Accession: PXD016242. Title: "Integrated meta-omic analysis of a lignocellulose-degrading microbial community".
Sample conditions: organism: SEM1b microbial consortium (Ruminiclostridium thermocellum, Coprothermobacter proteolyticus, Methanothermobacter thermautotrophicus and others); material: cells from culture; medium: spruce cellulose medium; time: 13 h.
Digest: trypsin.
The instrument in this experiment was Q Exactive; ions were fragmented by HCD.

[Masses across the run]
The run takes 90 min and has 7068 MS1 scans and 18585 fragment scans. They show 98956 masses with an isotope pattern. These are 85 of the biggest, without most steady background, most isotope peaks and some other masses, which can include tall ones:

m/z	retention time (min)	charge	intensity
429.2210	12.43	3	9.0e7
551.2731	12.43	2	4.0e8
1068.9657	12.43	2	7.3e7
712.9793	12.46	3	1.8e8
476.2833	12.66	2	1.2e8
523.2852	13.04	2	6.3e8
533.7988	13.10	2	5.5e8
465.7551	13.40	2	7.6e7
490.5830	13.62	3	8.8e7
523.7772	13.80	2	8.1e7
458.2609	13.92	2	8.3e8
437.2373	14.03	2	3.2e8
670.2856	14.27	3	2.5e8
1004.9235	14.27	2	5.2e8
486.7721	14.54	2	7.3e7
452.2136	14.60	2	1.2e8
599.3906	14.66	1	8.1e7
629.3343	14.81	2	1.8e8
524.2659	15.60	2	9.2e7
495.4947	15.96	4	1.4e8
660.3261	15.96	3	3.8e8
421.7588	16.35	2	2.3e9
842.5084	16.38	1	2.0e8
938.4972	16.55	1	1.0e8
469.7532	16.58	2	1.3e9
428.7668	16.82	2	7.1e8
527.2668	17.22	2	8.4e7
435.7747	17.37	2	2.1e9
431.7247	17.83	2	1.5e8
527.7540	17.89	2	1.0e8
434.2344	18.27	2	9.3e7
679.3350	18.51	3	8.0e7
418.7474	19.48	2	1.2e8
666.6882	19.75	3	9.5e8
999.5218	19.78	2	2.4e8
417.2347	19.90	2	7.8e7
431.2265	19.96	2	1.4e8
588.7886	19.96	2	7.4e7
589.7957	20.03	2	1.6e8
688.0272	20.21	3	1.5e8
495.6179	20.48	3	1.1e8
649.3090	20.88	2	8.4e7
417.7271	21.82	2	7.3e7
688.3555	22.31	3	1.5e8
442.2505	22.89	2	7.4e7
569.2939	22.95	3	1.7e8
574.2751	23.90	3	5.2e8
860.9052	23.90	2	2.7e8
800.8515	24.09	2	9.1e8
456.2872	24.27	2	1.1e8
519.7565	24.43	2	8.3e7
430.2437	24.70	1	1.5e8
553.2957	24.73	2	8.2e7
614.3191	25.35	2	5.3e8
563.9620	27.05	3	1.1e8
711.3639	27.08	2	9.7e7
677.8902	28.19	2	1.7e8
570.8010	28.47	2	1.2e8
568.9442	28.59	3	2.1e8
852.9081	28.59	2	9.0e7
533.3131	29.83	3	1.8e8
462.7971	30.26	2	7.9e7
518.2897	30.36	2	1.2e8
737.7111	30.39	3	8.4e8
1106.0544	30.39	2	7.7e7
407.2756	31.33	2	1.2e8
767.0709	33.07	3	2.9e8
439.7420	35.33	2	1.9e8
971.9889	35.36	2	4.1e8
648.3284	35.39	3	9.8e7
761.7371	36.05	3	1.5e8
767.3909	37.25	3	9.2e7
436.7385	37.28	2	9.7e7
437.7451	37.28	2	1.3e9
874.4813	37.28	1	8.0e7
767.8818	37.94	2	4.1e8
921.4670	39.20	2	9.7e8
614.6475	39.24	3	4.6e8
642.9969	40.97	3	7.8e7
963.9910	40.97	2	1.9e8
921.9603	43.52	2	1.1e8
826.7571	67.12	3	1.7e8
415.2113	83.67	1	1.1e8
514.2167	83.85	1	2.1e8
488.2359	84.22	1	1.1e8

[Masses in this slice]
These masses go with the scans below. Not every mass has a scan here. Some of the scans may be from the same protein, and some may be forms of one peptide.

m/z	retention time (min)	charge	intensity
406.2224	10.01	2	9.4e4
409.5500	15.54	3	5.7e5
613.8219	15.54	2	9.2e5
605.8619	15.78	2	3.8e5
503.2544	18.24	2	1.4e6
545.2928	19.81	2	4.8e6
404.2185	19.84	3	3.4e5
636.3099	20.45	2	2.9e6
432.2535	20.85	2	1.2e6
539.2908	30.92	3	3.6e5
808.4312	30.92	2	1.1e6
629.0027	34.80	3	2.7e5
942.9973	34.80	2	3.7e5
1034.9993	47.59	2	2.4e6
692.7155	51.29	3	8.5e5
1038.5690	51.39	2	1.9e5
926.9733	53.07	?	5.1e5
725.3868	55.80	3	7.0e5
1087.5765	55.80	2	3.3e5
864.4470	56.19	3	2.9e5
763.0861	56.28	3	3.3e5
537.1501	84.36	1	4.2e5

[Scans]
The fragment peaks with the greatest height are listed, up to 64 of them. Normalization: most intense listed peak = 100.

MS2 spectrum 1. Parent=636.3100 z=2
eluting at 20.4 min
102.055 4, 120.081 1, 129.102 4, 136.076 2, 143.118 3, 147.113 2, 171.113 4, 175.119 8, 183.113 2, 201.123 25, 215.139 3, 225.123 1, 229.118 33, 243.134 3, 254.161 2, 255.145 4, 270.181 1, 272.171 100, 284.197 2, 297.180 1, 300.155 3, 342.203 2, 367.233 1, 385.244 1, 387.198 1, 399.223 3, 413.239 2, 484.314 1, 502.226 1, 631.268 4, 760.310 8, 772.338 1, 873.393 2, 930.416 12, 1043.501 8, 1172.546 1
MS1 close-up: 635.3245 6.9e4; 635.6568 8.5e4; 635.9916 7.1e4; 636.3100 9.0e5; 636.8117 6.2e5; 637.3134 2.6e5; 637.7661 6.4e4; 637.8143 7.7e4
Matched peaks:
- 175.12: y1
- 272.17: y2
- 387.20: y3
- 502.23: y4
- 631.27: y5
- 760.31: y6
- 873.39: y7
- 930.42: y8
- 1043.50: y9
- 1172.55: y10
- 229.12: b2
- 342.20: b3
- 399.22: b4
- 254.16: y2-H2O
- 255.15: y2-NH3
- 201.12: a2
- 143.12: int. LG-CO
- 171.11: int. LG
- 215.14: int. EL-CO
- 225.12: int. EL-H2O
- 243.13: int. EL
- 284.20: int. LGL
- 300.16: int. ELG
- 413.24: int. ELGL
- 102.06: immonium E
Possible sequences: {"VELGLEEDDPR": "99%"}
Source protein: K(+)-insensitive pyrophosphate-energized proton pump (hppA, A3DFC7, Acetivibrio thermocellus)

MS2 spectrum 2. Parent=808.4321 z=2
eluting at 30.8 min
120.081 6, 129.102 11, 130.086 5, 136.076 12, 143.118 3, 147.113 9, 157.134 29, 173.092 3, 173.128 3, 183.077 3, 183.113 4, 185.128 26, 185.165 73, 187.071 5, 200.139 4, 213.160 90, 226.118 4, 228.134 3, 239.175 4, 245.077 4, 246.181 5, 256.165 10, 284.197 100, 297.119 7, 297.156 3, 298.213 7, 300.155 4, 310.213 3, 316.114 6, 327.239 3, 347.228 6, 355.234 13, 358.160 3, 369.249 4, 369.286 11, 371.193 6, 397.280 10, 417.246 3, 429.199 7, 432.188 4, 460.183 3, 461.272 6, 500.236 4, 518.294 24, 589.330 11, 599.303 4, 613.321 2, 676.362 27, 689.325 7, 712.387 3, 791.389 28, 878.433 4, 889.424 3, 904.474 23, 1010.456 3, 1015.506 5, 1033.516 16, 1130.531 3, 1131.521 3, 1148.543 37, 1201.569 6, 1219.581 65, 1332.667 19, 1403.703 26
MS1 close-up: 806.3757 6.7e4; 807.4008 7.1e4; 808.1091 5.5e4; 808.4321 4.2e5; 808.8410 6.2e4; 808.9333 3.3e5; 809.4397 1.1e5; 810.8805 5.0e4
Matched peaks:
- 147.11: y1
- 246.18: y2
- 347.23: y3
- 461.27: y4
- 518.29: y5
- 589.33: y6
- 676.36: y7
- 791.39: y8
- 904.47: y9
- 1033.52: y10
- 1148.54: y11
- 1219.58: y12
- 1332.67: y13
- 1403.70: y14
- 213.16: b2
- 284.20: b3
- 397.28: b4
- 712.39: b7
- 129.10: y1-H2O
- 130.09: y1-NH3
- 1015.51: y10-H2O
- 1130.53: y11-H2O
- 1131.52: y11-NH3
- 1201.57: y12-H2O
- 185.17: a2
- 369.29: a4
- 157.13: int. IA-CO
- 185.13: int. IA
- 187.07: int. AD
- 245.08: int. DE
- 256.17: int. AIA
- 298.21: int. IAI
- 300.16: int. IAD
- 316.11: int. ADE
- 358.16: int. DEL
- 369.25: int. IAIA
- 371.19: int. AIAD
- 429.20: int. IADE
Possible sequences: {"VIAIADELDSAGNTVK": "99%"}
Source protein: K(+)-insensitive pyrophosphate-energized proton pump (hppA, A3DFC7, Acetivibrio thermocellus)

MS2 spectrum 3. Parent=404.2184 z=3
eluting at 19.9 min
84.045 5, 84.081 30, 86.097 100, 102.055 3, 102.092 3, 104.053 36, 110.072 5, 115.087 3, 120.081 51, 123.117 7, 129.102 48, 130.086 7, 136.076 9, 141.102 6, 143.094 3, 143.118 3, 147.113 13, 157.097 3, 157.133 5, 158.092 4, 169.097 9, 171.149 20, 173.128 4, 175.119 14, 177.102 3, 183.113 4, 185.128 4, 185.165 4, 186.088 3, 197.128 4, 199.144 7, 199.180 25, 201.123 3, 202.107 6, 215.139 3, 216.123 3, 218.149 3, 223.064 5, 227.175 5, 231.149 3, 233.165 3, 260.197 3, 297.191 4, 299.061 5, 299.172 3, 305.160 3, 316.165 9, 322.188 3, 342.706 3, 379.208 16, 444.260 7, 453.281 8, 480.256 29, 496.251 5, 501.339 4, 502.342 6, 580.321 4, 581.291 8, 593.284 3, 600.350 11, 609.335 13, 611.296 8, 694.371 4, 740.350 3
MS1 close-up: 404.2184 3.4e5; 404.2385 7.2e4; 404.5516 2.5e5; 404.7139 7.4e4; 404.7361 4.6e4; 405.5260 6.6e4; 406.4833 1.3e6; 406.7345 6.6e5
Matched peaks:
- 175.12: y1
- 322.19: y2
- 379.21: y3
- 480.26: y4
- 611.30: y5
- 157.10: b2
- 453.28: b5
- 600.35: b6
- 158.09: y1-NH3
- 305.16: y2-NH3
- 593.28: y5-H2O
- 740.35: y6-H2O
- 183.11: b4-NH3(2+)
- 129.10: a2
- 297.19: int. KPA
- 316.17: int. PAF
- 444.26: int. KPAF
- 84.08: immonium K-NH3
- 104.05: immonium M
- 120.08: immonium F
Possible sequences: {"GVKPAFMTGFR": "99%"}
Source protein: K(+)-insensitive pyrophosphate-energized proton pump (hppA, A3DFC7, Acetivibrio thermocellus)

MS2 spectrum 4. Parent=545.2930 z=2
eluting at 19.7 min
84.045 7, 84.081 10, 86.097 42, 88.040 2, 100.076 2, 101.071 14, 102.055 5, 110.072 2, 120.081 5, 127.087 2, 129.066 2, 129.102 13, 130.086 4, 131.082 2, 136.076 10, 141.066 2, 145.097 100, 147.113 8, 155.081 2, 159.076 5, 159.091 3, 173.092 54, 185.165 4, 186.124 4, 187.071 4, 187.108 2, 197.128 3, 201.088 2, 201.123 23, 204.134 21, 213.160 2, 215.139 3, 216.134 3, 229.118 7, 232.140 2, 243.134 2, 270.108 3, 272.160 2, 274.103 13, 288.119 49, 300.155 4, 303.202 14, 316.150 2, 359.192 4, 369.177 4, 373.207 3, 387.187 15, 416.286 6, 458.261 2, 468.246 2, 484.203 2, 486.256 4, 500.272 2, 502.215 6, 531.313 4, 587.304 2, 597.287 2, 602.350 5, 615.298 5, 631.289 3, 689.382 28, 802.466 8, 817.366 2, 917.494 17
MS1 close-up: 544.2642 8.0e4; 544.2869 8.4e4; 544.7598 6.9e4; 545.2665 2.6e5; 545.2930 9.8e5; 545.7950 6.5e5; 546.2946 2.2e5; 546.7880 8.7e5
Matched peaks:
- 147.11: y1
- 204.13: y2
- 303.20: y3
- 416.29: y4
- 531.31: y5
- 602.35: y6
- 689.38: y7
- 802.47: y8
- 917.49: y9
- 173.09: b2
- 288.12: b3
- 129.10: y1-H2O
- 130.09: y1-NH3
- 186.12: y2-H2O
- 187.11: y2-NH3
- 486.26: y10-NH3(2+)
- 155.08: b2-H2O
- 270.11: b3-H2O
- 145.10: a2
- 131.08: int. SA-CO
- 141.07: int. SA-H2O
- 159.08: int. SA
- 185.17: int. LV-CO
- 187.07: int. AD
- 201.12: int. IS
- 213.16: int. LV
- 229.12: int. DI
- 272.16: int. ISA
- 274.10: int. SAD
- 300.16: int. ADI
- 316.15: int. DIS
- 387.19: int. ADIS
- 84.08: immonium K-NH3
- 86.10: immonium L/I
- 88.04: immonium D
Possible sequences: {"TADISADLVGK": "99%"}
Source protein: K(+)-insensitive pyrophosphate-energized proton pump (hppA, A3DFC7, Acetivibrio thermocellus)

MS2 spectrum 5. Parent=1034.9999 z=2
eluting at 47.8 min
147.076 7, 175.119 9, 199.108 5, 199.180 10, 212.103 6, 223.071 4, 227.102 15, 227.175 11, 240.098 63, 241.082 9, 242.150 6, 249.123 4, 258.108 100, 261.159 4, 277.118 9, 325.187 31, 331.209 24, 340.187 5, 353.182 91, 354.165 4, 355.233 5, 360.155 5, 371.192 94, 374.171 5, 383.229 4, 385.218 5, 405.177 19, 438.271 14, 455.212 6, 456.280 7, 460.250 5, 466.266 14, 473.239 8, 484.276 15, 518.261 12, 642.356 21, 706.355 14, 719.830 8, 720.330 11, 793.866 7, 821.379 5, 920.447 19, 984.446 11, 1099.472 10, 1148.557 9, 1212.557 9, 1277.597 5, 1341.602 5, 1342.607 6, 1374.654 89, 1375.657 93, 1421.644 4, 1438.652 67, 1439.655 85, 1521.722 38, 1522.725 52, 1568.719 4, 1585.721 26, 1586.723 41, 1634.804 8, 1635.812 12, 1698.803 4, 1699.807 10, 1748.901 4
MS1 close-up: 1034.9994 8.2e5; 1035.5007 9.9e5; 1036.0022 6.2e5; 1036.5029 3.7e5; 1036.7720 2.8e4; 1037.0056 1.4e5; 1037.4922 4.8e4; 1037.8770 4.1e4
Matched peaks: no ion series assigned
Possible sequences: no peptide assigned

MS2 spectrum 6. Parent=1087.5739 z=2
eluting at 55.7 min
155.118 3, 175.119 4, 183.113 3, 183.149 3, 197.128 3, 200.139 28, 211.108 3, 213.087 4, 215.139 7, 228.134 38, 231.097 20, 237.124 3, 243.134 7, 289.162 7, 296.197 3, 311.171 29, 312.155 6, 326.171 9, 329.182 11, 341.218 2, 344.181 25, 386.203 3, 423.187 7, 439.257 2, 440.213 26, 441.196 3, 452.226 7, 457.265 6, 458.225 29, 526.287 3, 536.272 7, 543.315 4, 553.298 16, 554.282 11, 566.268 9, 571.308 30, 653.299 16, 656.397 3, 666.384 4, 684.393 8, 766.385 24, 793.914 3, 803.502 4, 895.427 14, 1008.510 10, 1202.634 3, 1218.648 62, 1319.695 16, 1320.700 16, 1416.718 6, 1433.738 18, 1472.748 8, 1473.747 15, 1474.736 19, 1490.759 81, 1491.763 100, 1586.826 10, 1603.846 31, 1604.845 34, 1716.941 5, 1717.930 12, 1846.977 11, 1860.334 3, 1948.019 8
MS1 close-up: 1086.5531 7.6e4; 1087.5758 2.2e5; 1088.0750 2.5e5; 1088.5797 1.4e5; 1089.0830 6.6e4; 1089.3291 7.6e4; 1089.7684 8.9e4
Matched peaks:
- 175.12: y1
- 289.16: y2
- 452.23: y3
- 566.27: y4
- 653.30: y5
- 766.39: y6
- 895.43: y7
- 1008.51: y8
- 1218.65: y10
- 1319.70: y11
- 1433.74: y12
- 1490.76: y13
- 1603.85: y14
- 1716.94: y15
- 228.13: b2
- 329.18: b3
- 458.23: b4
- 571.31: b5
- 684.39: b6
- 1416.72: y12-NH3
- 1472.75: y13-H2O
- 1586.83: y14-NH3
- 793.91: y14-NH3(2+)
- 211.11: b2-NH3
- 311.17: b3-H2O
- 312.16: b3-NH3
- 440.21: b4-H2O
- 441.20: b4-NH3
- 553.30: b5-H2O
- 554.28: b5-NH3
- 666.38: b6-H2O
- 200.14: a2
- 543.32: a5
- 656.40: a6
- 197.13: int. LT-H2O
- 213.09: int. TE-H2O
- 215.14: int. LT
- 231.10: int. TE
- 243.13: int. EL
- 326.17: int. LTE-H2O
- 344.18: int. LTE
- 386.20: int. IGNT
- 457.27: int. LTEL
- 1320.70: y11 M+1
- 1491.76: y13 M+1
- 1604.85: y14 M+1
Possible sequences: {"NLTELIGNTPLLELSNYNR": "99%"}
Source protein: Cysteine synthase (Cthe_1840, A3DGI2, Acetivibrio thermocellus)

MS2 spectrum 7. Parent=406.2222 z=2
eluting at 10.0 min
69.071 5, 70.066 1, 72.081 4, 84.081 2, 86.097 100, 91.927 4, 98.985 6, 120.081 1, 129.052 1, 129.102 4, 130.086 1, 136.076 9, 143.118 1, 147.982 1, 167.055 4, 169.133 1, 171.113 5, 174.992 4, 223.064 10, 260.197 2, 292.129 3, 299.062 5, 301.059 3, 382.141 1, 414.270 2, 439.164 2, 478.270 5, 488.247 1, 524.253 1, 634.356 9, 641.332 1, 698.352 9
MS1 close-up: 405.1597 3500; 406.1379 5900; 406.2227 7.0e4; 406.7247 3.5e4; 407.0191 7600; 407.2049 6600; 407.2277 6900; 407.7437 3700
Matched peaks:
- 260.20: y2
- 478.27: y4
- 641.33: y5
- 698.35: y6
- 171.11: b2
- 129.10: y1-H2O
- 130.09: y1-NH3
- 414.27: y4-CH4SO
- 634.36: y6-CH4SO
- 488.25: b5-CH4SO
- 143.12: a2
- 292.13: int. GYA
- 382.14: int. YAM[Oxidation]
- 439.16: int. GYAM[Oxidation]
- 84.08: immonium K-NH3
- 86.10: immonium L/I
- 136.08: immonium Y
Possible sequences: {"IGYAM[Oxidation]IK": "95%"}
Source protein: Cysteine synthase (Cthe_1840, A3DGI2, Acetivibrio thermocellus)

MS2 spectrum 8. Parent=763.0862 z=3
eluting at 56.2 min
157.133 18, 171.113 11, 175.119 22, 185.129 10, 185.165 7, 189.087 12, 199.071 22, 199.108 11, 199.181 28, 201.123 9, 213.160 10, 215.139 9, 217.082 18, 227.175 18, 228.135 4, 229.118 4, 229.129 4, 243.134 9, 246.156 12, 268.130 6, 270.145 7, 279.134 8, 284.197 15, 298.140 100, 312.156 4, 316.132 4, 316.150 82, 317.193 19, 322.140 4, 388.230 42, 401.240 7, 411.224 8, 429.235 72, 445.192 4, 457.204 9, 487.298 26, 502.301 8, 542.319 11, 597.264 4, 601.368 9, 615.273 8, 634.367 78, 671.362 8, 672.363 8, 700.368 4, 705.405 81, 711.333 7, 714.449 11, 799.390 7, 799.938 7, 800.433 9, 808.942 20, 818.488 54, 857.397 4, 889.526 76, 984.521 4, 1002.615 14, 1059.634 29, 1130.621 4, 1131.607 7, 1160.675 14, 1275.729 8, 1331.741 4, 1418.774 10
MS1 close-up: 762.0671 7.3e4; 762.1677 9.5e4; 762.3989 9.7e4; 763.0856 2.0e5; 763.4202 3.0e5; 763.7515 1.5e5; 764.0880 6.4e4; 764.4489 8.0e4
Matched peaks:
- 175.12: y1
- 246.16: y2
- 317.19: y3
- 388.23: y4
- 487.30: y5
- 634.37: y6
- 705.41: y7
- 818.49: y8
- 889.53: y9
- 1002.62: y10
- 1059.63: y11
- 1160.68: y12
- 1331.74: y14
- 1418.77: y15
- 808.94: y17(2+)
- 217.08: b2
- 316.15: b3
- 429.24: b4
- 542.32: b5
- 671.36: b6
- 229.13: y2-NH3
- 799.94: y17-H2O(2+)
- 800.43: y17-NH3(2+)
- 199.07: b2-H2O
- 298.14: b3-H2O
- 411.22: b4-H2O
- 189.09: a2
- 401.24: a4
- 157.13: int. IA-CO
- 171.11: int. GI
- 185.13: int. IA
- 185.17: int. VI-CO
- 199.11: int. PT
- 199.18: int. II-CO
- 201.12: int. TV
- 213.16: int. VI
- 215.14: int. IE-CO
- 227.18: int. II
- 243.13: int. IE
- 457.20: int. PTSGN
Possible sequences: {"DTVIIEPTSGNTGIALAFVAAAR": "99%"}
Source protein: Cysteine synthase (Cthe_1840, A3DGI2, Acetivibrio thermocellus)

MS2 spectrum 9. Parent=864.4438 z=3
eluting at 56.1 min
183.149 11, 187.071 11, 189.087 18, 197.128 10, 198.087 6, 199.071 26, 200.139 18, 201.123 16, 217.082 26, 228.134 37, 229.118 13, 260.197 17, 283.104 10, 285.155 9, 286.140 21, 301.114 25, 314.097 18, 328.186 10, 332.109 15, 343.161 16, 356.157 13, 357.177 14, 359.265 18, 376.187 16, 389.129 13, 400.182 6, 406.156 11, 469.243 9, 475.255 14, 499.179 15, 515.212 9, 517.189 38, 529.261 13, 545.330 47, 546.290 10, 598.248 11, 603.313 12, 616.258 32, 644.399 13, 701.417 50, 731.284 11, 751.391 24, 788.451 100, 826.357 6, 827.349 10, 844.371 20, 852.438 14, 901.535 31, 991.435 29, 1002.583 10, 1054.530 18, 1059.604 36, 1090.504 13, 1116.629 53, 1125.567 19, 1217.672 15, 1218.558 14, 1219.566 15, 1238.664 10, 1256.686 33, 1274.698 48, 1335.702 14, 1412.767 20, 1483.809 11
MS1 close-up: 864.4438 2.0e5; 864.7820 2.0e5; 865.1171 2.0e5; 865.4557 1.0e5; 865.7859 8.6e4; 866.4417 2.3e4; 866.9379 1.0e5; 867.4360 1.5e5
Matched peaks:
- 260.20: y2
- 359.27: y3
- 545.33: y5
- 644.40: y6
- 701.42: y7
- 788.45: y8
- 901.54: y9
- 1002.58: y10
- 1059.60: y11
- 1116.63: y12
- 1217.67: y13
- 1274.70: y14
- 217.08: b2
- 332.11: b3
- 389.13: b4
- 517.19: b5
- 616.26: b6
- 731.28: b7
- 844.37: b8
- 991.44: b9
- 1090.50: b10
- 1218.56: b12
- 1256.69: y14-H2O
- 1412.77: y16-H2O
- 1483.81: y17-H2O
- 199.07: b2-H2O
- 314.10: b3-H2O
- 499.18: b5-H2O
- 598.25: b6-H2O
- 826.36: b8-H2O
- 827.35: b8-NH3
- 189.09: a2
- 187.07: int. GE
- 201.12: int. IS
- 229.12: int. DI
- 285.16: int. GQV
- 286.14: int. VGE
- 301.11: int. DGQ
- 328.19: int. VDI
- 343.16: int. QVD
- 376.19: int. DIF
- 400.18: int. DGQV
- 475.26: int. VDIF
- 1219.57: b12 M+1
Possible sequences: {"DTDGQVDIFVAGVGTGGTISGVGEVLK": "99%"}
Source protein: Cysteine synthase (Cthe_1840, A3DGI2, Acetivibrio thermocellus)
Further peaks fit a co-eluting peptide: NLELTEQVVETPLATTTGFVLC[Carbamidomethyl]R, charge 3, m/z 864.45; its peaks: b2 228.13, b3 357.18, y6 751.39, y7 852.44, y9 1054.53, y10 1125.57, y11 1238.66, y12 1335.70

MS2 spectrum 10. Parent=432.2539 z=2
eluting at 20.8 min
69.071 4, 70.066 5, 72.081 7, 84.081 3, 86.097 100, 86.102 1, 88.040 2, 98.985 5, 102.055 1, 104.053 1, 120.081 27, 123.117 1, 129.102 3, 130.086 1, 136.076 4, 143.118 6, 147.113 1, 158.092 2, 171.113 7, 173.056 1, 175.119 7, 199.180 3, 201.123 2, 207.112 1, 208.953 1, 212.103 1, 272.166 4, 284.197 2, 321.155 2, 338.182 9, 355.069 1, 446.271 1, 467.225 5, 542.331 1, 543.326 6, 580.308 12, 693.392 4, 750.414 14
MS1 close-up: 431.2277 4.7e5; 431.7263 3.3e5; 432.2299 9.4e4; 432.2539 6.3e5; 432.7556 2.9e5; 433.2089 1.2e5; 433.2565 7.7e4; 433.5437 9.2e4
Matched peaks:
- 175.12: y1
- 467.23: y3
- 580.31: y4
- 693.39: y5
- 750.41: y6
- 171.11: b2
- 284.20: b3
- 158.09: y1-NH3
- 542.33: b5-H2O
- 143.12: a2
- 86.10: immonium L/I
- 102.06: immonium E
- 136.08: immonium Y
Possible sequences: {"IGILYER": "90%", "IGILEYR": "5%"}
These differ by one swap of neighbours.
Source protein: Protein-L-isoaspartate O-methyltransferase (pcm, O26915, Methanothermobacter thermautotrophicus)

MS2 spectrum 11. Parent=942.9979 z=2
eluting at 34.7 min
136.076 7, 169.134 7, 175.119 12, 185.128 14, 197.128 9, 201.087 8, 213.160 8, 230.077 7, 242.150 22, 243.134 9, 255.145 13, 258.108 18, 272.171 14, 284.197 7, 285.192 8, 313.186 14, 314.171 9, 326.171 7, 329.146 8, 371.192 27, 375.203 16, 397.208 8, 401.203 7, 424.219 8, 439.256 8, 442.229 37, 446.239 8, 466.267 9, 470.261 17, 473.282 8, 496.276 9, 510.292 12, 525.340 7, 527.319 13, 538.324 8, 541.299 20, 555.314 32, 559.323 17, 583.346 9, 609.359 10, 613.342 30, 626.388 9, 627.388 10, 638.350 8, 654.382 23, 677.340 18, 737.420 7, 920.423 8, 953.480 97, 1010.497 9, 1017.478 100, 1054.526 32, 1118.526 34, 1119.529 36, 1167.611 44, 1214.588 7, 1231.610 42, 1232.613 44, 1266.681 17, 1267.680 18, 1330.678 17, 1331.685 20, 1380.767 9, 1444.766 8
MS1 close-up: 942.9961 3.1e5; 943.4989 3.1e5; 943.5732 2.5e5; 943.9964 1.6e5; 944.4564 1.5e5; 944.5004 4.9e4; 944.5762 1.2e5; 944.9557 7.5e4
Matched peaks:
- 175.12: y1
- 473.28: y5
- 677.34: y7
- 920.42: y10
- 1017.48: y11
- 1118.53: y12
- 1231.61: y13
- 1330.68: y14
- 185.13: b2
- 242.15: b3
- 313.19: b4
- 442.23: b5
- 555.31: b6
- 654.38: b7
- 613.34: y7-CH4SO
- 953.48: y11-CH4SO
- 1054.53: y12-CH4SO
- 1167.61: y13-CH4SO
- 1214.59: y13-NH3
- 1266.68: y14-CH4SO
- 424.22: b5-H2O
- 285.19: a4
- 527.32: a6
- 626.39: a7
- 258.11: int. GAE
- 314.17: int. AEL
- 371.19: int. LGAE
- 1119.53: y12 M+1
- 1232.61: y13 M+1
- 1267.68: y14-CH4SO M+1
- 1331.69: y14 M+1
Possible sequences: {"ALGAELVLTPGADGM[Oxidation]GGAIR": "99%"}
Source protein: Cysteine synthase (Cthe_1840, A3DGI2, Acetivibrio thermocellus)

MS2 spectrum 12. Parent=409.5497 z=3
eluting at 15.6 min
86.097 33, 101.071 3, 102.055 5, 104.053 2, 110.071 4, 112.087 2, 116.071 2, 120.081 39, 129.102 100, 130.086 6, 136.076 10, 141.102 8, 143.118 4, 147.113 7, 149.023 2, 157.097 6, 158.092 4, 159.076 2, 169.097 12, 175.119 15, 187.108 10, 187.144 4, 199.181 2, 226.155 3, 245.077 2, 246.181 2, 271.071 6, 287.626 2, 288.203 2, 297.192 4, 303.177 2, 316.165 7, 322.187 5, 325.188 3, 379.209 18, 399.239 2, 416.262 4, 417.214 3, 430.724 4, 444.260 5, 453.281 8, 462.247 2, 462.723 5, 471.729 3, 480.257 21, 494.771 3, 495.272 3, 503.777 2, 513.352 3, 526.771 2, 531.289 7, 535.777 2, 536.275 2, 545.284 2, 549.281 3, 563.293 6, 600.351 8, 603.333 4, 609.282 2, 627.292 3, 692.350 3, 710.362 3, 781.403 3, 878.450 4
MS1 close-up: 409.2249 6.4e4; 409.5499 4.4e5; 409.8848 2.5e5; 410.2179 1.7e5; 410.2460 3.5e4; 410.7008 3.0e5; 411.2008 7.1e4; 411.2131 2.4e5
Against scan 3, this peptide measures about 15.99 Da heavier. The peaks in common include that scan's b2, b5, b6, y1, y2, y3 and y4. Shifted by that mass: scan 3's y5 to 627.29.
Matched peaks:
- 175.12: y1
- 322.19: y2
- 379.21: y3
- 480.26: y4
- 627.29: y5
- 471.73: y8(2+)
- 535.78: y9(2+)
- 157.10: b2
- 453.28: b5
- 600.35: b6
- 158.09: y1-NH3
- 462.25: y4-H2O
- 563.29: y5-CH4SO
- 609.28: y5-H2O
- 710.36: y6-CH4SO
- 781.40: y7-CH4SO
- 878.45: y8-CH4SO
- 462.72: y8-H2O(2+)
- 503.78: y9-CH4SO(2+)
- 129.10: a2
- 141.10: int. PA-CO
- 159.08: int. TG
- 169.10: int. PA
- 226.16: int. KP
- 297.19: int. KPA
- 316.17: int. PAF
- 444.26: int. KPAF
- 104.05: immonium M
- 112.09: immonium R-NH3
- 120.08: immonium F
- 536.28: y9(2+) M+1
Possible sequences: {"GVKPAFM[Oxidation]TGFR": "99%"}
Source protein: K(+)-insensitive pyrophosphate-energized proton pump (hppA, A3DFC7, Acetivibrio thermocellus)

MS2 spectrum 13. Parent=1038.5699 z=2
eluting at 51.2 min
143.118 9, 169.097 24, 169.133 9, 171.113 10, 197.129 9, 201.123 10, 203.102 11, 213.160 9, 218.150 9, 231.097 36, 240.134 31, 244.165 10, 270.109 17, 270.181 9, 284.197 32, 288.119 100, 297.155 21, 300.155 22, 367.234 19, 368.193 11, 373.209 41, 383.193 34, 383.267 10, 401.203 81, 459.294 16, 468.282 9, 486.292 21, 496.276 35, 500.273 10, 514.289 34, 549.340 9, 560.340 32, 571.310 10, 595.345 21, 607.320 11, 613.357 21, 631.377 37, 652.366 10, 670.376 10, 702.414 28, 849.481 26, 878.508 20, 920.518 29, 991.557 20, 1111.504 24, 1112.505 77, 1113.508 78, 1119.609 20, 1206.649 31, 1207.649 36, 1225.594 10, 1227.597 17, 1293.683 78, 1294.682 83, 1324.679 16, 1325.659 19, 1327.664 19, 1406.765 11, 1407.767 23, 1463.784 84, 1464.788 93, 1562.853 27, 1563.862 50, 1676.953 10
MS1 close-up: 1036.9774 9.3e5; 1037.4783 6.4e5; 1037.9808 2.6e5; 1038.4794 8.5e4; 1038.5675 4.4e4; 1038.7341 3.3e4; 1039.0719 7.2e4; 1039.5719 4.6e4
Matched peaks:
- 218.15: y2
- 459.29: y4
- 560.34: y5
- 631.38: y6
- 702.41: y7
- 849.48: y8
- 920.52: y9
- 991.56: y10
- 1119.61: y12
- 1206.65: y13
- 1293.68: y14
- 1406.77: y15
- 1463.78: y16
- 1562.85: y17
- 231.10: b2
- 288.12: b3
- 401.20: b4
- 514.29: b5
- 613.36: b6
- 670.38: b7
- 201.12: y2-NH3
- 270.11: b3-H2O
- 383.19: b4-H2O
- 496.28: b5-H2O
- 595.35: b6-H2O
- 652.37: b7-H2O
- 203.10: a2
- 373.21: a4
- 486.29: a5
- 143.12: int. GL-CO
- 171.11: int. GL
- 213.16: int. LV
- 270.18: int. LVG
- 284.20: int. GLL
- 300.16: int. EGL
- 383.27: int. GLLV
- 1207.65: y13 M+1
- 1294.68: y14 M+1
- 1464.79: y16 M+1
Possible sequences: {"TEGLLVGISSGAAAFAATQIAK": "99%"}
Source protein: Cysteine synthase (Cthe_1840, A3DGI2, Acetivibrio thermocellus)

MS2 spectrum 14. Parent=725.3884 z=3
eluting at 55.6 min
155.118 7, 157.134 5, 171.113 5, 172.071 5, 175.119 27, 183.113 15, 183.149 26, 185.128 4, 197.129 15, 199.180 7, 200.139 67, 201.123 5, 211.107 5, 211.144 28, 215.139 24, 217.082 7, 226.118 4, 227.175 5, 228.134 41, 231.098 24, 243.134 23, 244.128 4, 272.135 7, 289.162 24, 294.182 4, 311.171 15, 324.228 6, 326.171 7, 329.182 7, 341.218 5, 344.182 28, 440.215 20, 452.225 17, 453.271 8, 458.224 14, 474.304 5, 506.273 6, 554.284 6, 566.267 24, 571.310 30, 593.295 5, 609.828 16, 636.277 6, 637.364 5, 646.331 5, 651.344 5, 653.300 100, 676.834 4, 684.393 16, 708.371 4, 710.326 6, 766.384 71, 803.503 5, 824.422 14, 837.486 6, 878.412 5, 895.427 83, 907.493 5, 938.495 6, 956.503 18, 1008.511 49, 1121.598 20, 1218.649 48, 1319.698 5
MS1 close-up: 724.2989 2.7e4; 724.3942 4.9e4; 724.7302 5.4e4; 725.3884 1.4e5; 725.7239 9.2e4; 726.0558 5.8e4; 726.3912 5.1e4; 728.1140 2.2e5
The same neutral mass as scan 6, in a different charge state and at about the same time. The peaks in common include that scan's y3, y4, y5, y6, y7, y8, y10 and y11.
Matched peaks:
- 175.12: y1
- 289.16: y2
- 452.23: y3
- 566.27: y4
- 653.30: y5
- 766.38: y6
- 895.43: y7
- 1008.51: y8
- 1121.60: y9
- 1218.65: y10
- 609.83: y10(2+)
- 1319.70: y11
- 228.13: b2
- 329.18: b3
- 458.22: b4
- 571.31: b5
- 684.39: b6
- 956.50: b9
- 272.14: y2-NH3
- 636.28: y5-NH3
- 651.34: y11-H2O(2+)
- 708.37: y12-H2O(2+)
- 211.11: b2-NH3
- 311.17: b3-H2O
- 440.22: b4-H2O
- 554.28: b5-NH3
- 938.50: b9-H2O
- 200.14: a2
- 171.11: int. IG
- 172.07: int. GN
- 183.11: int. LS-H2O
- 183.15: int. PL-CO
- 197.13: int. LT-H2O
- 199.18: int. LI-CO
- 201.12: int. LS
- 211.14: int. PL
- 215.14: int. LT
- 227.18: int. LI
- 231.10: int. TE
- 243.13: int. EL
- 324.23: int. PLL
- 326.17: int. LTE-H2O
- 344.18: int. LTE
- 453.27: int. PLLE
Possible sequences: {"NLTELIGNTPLLELSNYNR": "99%"}
Source protein: Cysteine synthase (Cthe_1840, A3DGI2, Acetivibrio thermocellus)

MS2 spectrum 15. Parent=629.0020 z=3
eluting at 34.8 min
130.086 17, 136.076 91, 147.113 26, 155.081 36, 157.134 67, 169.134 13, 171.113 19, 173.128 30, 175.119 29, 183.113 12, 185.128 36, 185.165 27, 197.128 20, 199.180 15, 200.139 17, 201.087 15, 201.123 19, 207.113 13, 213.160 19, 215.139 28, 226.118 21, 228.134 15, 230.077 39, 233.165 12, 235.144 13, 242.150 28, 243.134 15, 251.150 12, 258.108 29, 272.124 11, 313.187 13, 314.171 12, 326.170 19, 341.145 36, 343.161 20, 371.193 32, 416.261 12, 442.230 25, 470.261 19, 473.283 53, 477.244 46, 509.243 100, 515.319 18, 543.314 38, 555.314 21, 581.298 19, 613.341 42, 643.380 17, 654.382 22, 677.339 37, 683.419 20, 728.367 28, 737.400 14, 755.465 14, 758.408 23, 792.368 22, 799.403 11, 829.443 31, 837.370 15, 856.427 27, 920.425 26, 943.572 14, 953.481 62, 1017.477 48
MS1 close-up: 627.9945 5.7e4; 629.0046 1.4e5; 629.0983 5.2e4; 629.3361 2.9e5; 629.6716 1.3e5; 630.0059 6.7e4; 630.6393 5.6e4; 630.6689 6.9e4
Same neutral mass as scan 11, in a different charge state and at about the same time. Recurring here: scan 11's b5, b6, b7, y1, y5, y7, y10 and y11.
Matched peaks:
- 175.12: y1
- 416.26: y4
- 473.28: y5
- 677.34: y7
- 792.37: y8
- 920.43: y10
- 1017.48: y11
- 509.24: y11(2+)
- 185.13: b2
- 242.15: b3
- 313.19: b4
- 442.23: b5
- 555.31: b6
- 654.38: b7
- 613.34: y7-CH4SO
- 728.37: y8-CH4SO
- 799.40: y9-CH4SO
- 856.43: y10-CH4SO
- 953.48: y11-CH4SO
- 477.24: y11-CH4SO(2+)
- 157.13: a2
- 226.12: int. PGA
- 258.11: int. GAE
- 314.17: int. AEL
- 341.15: int. PGAD
- 371.19: int. LGAE
Possible sequences: {"ALGAELVLTPGADGM[Oxidation]GGAIR": "99%"}
Source protein: Cysteine synthase (Cthe_1840, A3DGI2, Acetivibrio thermocellus)

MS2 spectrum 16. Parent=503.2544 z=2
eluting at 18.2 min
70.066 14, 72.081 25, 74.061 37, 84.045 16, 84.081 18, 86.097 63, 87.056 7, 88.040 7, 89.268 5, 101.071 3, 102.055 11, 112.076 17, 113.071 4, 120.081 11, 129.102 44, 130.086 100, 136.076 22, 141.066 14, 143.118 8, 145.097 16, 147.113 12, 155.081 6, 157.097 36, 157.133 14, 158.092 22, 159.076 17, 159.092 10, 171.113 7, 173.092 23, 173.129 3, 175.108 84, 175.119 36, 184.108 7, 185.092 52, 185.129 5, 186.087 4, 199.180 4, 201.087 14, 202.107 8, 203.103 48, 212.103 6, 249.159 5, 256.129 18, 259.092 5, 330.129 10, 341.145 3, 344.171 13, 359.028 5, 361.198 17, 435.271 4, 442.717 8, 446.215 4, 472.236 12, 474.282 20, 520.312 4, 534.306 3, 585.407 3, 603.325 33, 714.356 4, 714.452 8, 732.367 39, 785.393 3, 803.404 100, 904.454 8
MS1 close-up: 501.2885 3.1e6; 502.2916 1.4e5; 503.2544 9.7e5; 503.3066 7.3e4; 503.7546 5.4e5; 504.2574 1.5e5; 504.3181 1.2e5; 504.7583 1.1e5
Matched peaks:
- 175.12: y1
- 361.20: y2
- 474.28: y3
- 603.33: y4
- 732.37: y5
- 803.40: y6
- 904.45: y7
- 203.10: b2
- 158.09: y1-NH3
- 344.17: y2-NH3
- 714.36: y5-H2O
- 785.39: y6-H2O
- 185.09: b2-H2O
- 256.13: b3-H2O
- 74.06: a1
- 175.11: a2
- 145.10: int. TA-CO
- 155.08: int. TA-H2O
- 173.09: int. TA
- 201.09: int. AE
- 259.09: int. EE
- 330.13: int. AEE
- 84.05: immonium E-H2O
- 86.10: immonium L/I
- 102.06: immonium E
- 159.09: immonium W
Possible sequences: {"TTAEEIWR": "99%"}
Source protein: Cysteine synthase (Cthe_1840, A3DGI2, Acetivibrio thermocellus)

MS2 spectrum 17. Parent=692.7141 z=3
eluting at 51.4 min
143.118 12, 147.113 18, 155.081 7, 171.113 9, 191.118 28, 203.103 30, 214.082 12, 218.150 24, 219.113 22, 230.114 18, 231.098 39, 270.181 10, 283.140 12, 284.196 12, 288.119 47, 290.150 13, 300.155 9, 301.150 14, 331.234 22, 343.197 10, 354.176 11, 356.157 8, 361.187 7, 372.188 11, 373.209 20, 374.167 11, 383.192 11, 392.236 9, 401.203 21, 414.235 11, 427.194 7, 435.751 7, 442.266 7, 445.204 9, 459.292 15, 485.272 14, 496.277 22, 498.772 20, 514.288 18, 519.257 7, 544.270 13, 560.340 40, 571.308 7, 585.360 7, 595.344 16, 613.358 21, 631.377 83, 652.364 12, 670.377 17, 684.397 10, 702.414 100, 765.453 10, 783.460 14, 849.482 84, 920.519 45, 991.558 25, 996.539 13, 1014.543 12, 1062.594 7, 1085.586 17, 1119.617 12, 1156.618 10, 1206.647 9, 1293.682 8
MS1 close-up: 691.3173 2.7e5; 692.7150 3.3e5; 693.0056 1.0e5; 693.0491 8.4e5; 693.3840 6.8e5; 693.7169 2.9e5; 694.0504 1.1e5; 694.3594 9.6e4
The same neutral mass as scan 13, at another charge and at about the same time. Shared peaks include scan 13's y6, y7, y8, y9, y10, y12, y13 and y14.
Matched peaks:
- 147.11: y1
- 218.15: y2
- 331.23: y3
- 459.29: y4
- 560.34: y5
- 631.38: y6
- 702.41: y7
- 849.48: y8
- 920.52: y9
- 991.56: y10
- 496.28: y10(2+)
- 1062.59: y11
- 1119.62: y12
- 1206.65: y13
- 1293.68: y14
- 231.10: b2
- 288.12: b3
- 401.20: b4
- 514.29: b5
- 613.36: b6
- 670.38: b7
- 783.46: b8
- 1014.54: b11
- 1085.59: b12
- 1156.62: b13
- 442.27: y4-NH3
- 343.20: y7-NH3(2+)
- 383.19: b4-H2O
- 595.34: b6-H2O
- 652.36: b7-H2O
- 765.45: b8-H2O
- 996.54: b11-H2O
- 203.10: a2
- 373.21: a4
- 585.36: a6
- 143.12: int. GL-CO
- 171.11: int. GL
- 191.12: int. AF-CO
- 219.11: int. AF
- 230.11: int. TQ
- 270.18: int. LVG
- 283.14: int. ATQ-H2O
- 284.20: int. GLL
- 290.15: int. AAF
- 300.16: int. EGL
- 301.15: int. ATQ
- 361.19: int. AAAF
- 372.19: int. AATQ
- 414.24: int. ATQI
Possible sequences: {"TEGLLVGISSGAAAFAATQIAK": "99%"}
Source protein: Cysteine synthase (Cthe_1840, A3DGI2, Acetivibrio thermocellus)

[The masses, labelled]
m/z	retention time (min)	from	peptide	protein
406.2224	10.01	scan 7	IGYAM[Oxidation]IK	Cysteine synthase (A3DGI2)
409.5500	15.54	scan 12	GVKPAFM[Oxidation]TGFR	hppA
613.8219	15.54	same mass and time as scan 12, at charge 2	GVKPAFM[Oxidation]TGFR	hppA
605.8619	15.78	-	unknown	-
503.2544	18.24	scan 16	TTAEEIWR	Cysteine synthase (A3DGI2)
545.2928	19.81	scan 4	TADISADLVGK	hppA
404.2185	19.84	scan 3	GVKPAFMTGFR	hppA
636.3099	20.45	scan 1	VELGLEEDDPR	hppA
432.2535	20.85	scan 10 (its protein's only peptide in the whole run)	IGILYER	pcm (rests on one peptide)
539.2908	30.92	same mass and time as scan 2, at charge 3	VIAIADELDSAGNTVK	hppA
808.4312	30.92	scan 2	VIAIADELDSAGNTVK	hppA
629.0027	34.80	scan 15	ALGAELVLTPGADGM[Oxidation]GGAIR	Cysteine synthase (A3DGI2)
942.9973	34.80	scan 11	ALGAELVLTPGADGM[Oxidation]GGAIR	Cysteine synthase (A3DGI2)
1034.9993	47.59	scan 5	unknown	-
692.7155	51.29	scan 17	TEGLLVGISSGAAAFAATQIAK	Cysteine synthase (A3DGI2)
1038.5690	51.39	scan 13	TEGLLVGISSGAAAFAATQIAK	Cysteine synthase (A3DGI2)
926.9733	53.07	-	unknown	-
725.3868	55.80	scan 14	NLTELIGNTPLLELSNYNR	Cysteine synthase (A3DGI2)
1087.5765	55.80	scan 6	NLTELIGNTPLLELSNYNR	Cysteine synthase (A3DGI2)
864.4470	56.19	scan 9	DTDGQVDIFVAGVGTGGTISGVGEVLK	Cysteine synthase (A3DGI2)
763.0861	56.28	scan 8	DTVIIEPTSGNTGIALAFVAAAR	Cysteine synthase (A3DGI2)
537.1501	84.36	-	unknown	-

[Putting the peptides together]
- Scans 1, 2, 3, 4 and 12: 4 peptides of K(+)-insensitive pyrophosphate-energized proton pump (hppA, A3DFC7, Acetivibrio thermocellus). These scans cover residues 129-139, 193-214 and 449-464 of its 694 residues.
- Scans 6, 7, 8, 9, 11, 13, 14, 15, 16 and 17: 7 peptides of Cysteine synthase (Cthe_1840, A3DGI2, Acetivibrio thermocellus). These scans cover residues 7-25, 50-56, 67-89, 111-130, 160-194 and 261-282 of its 311 residues.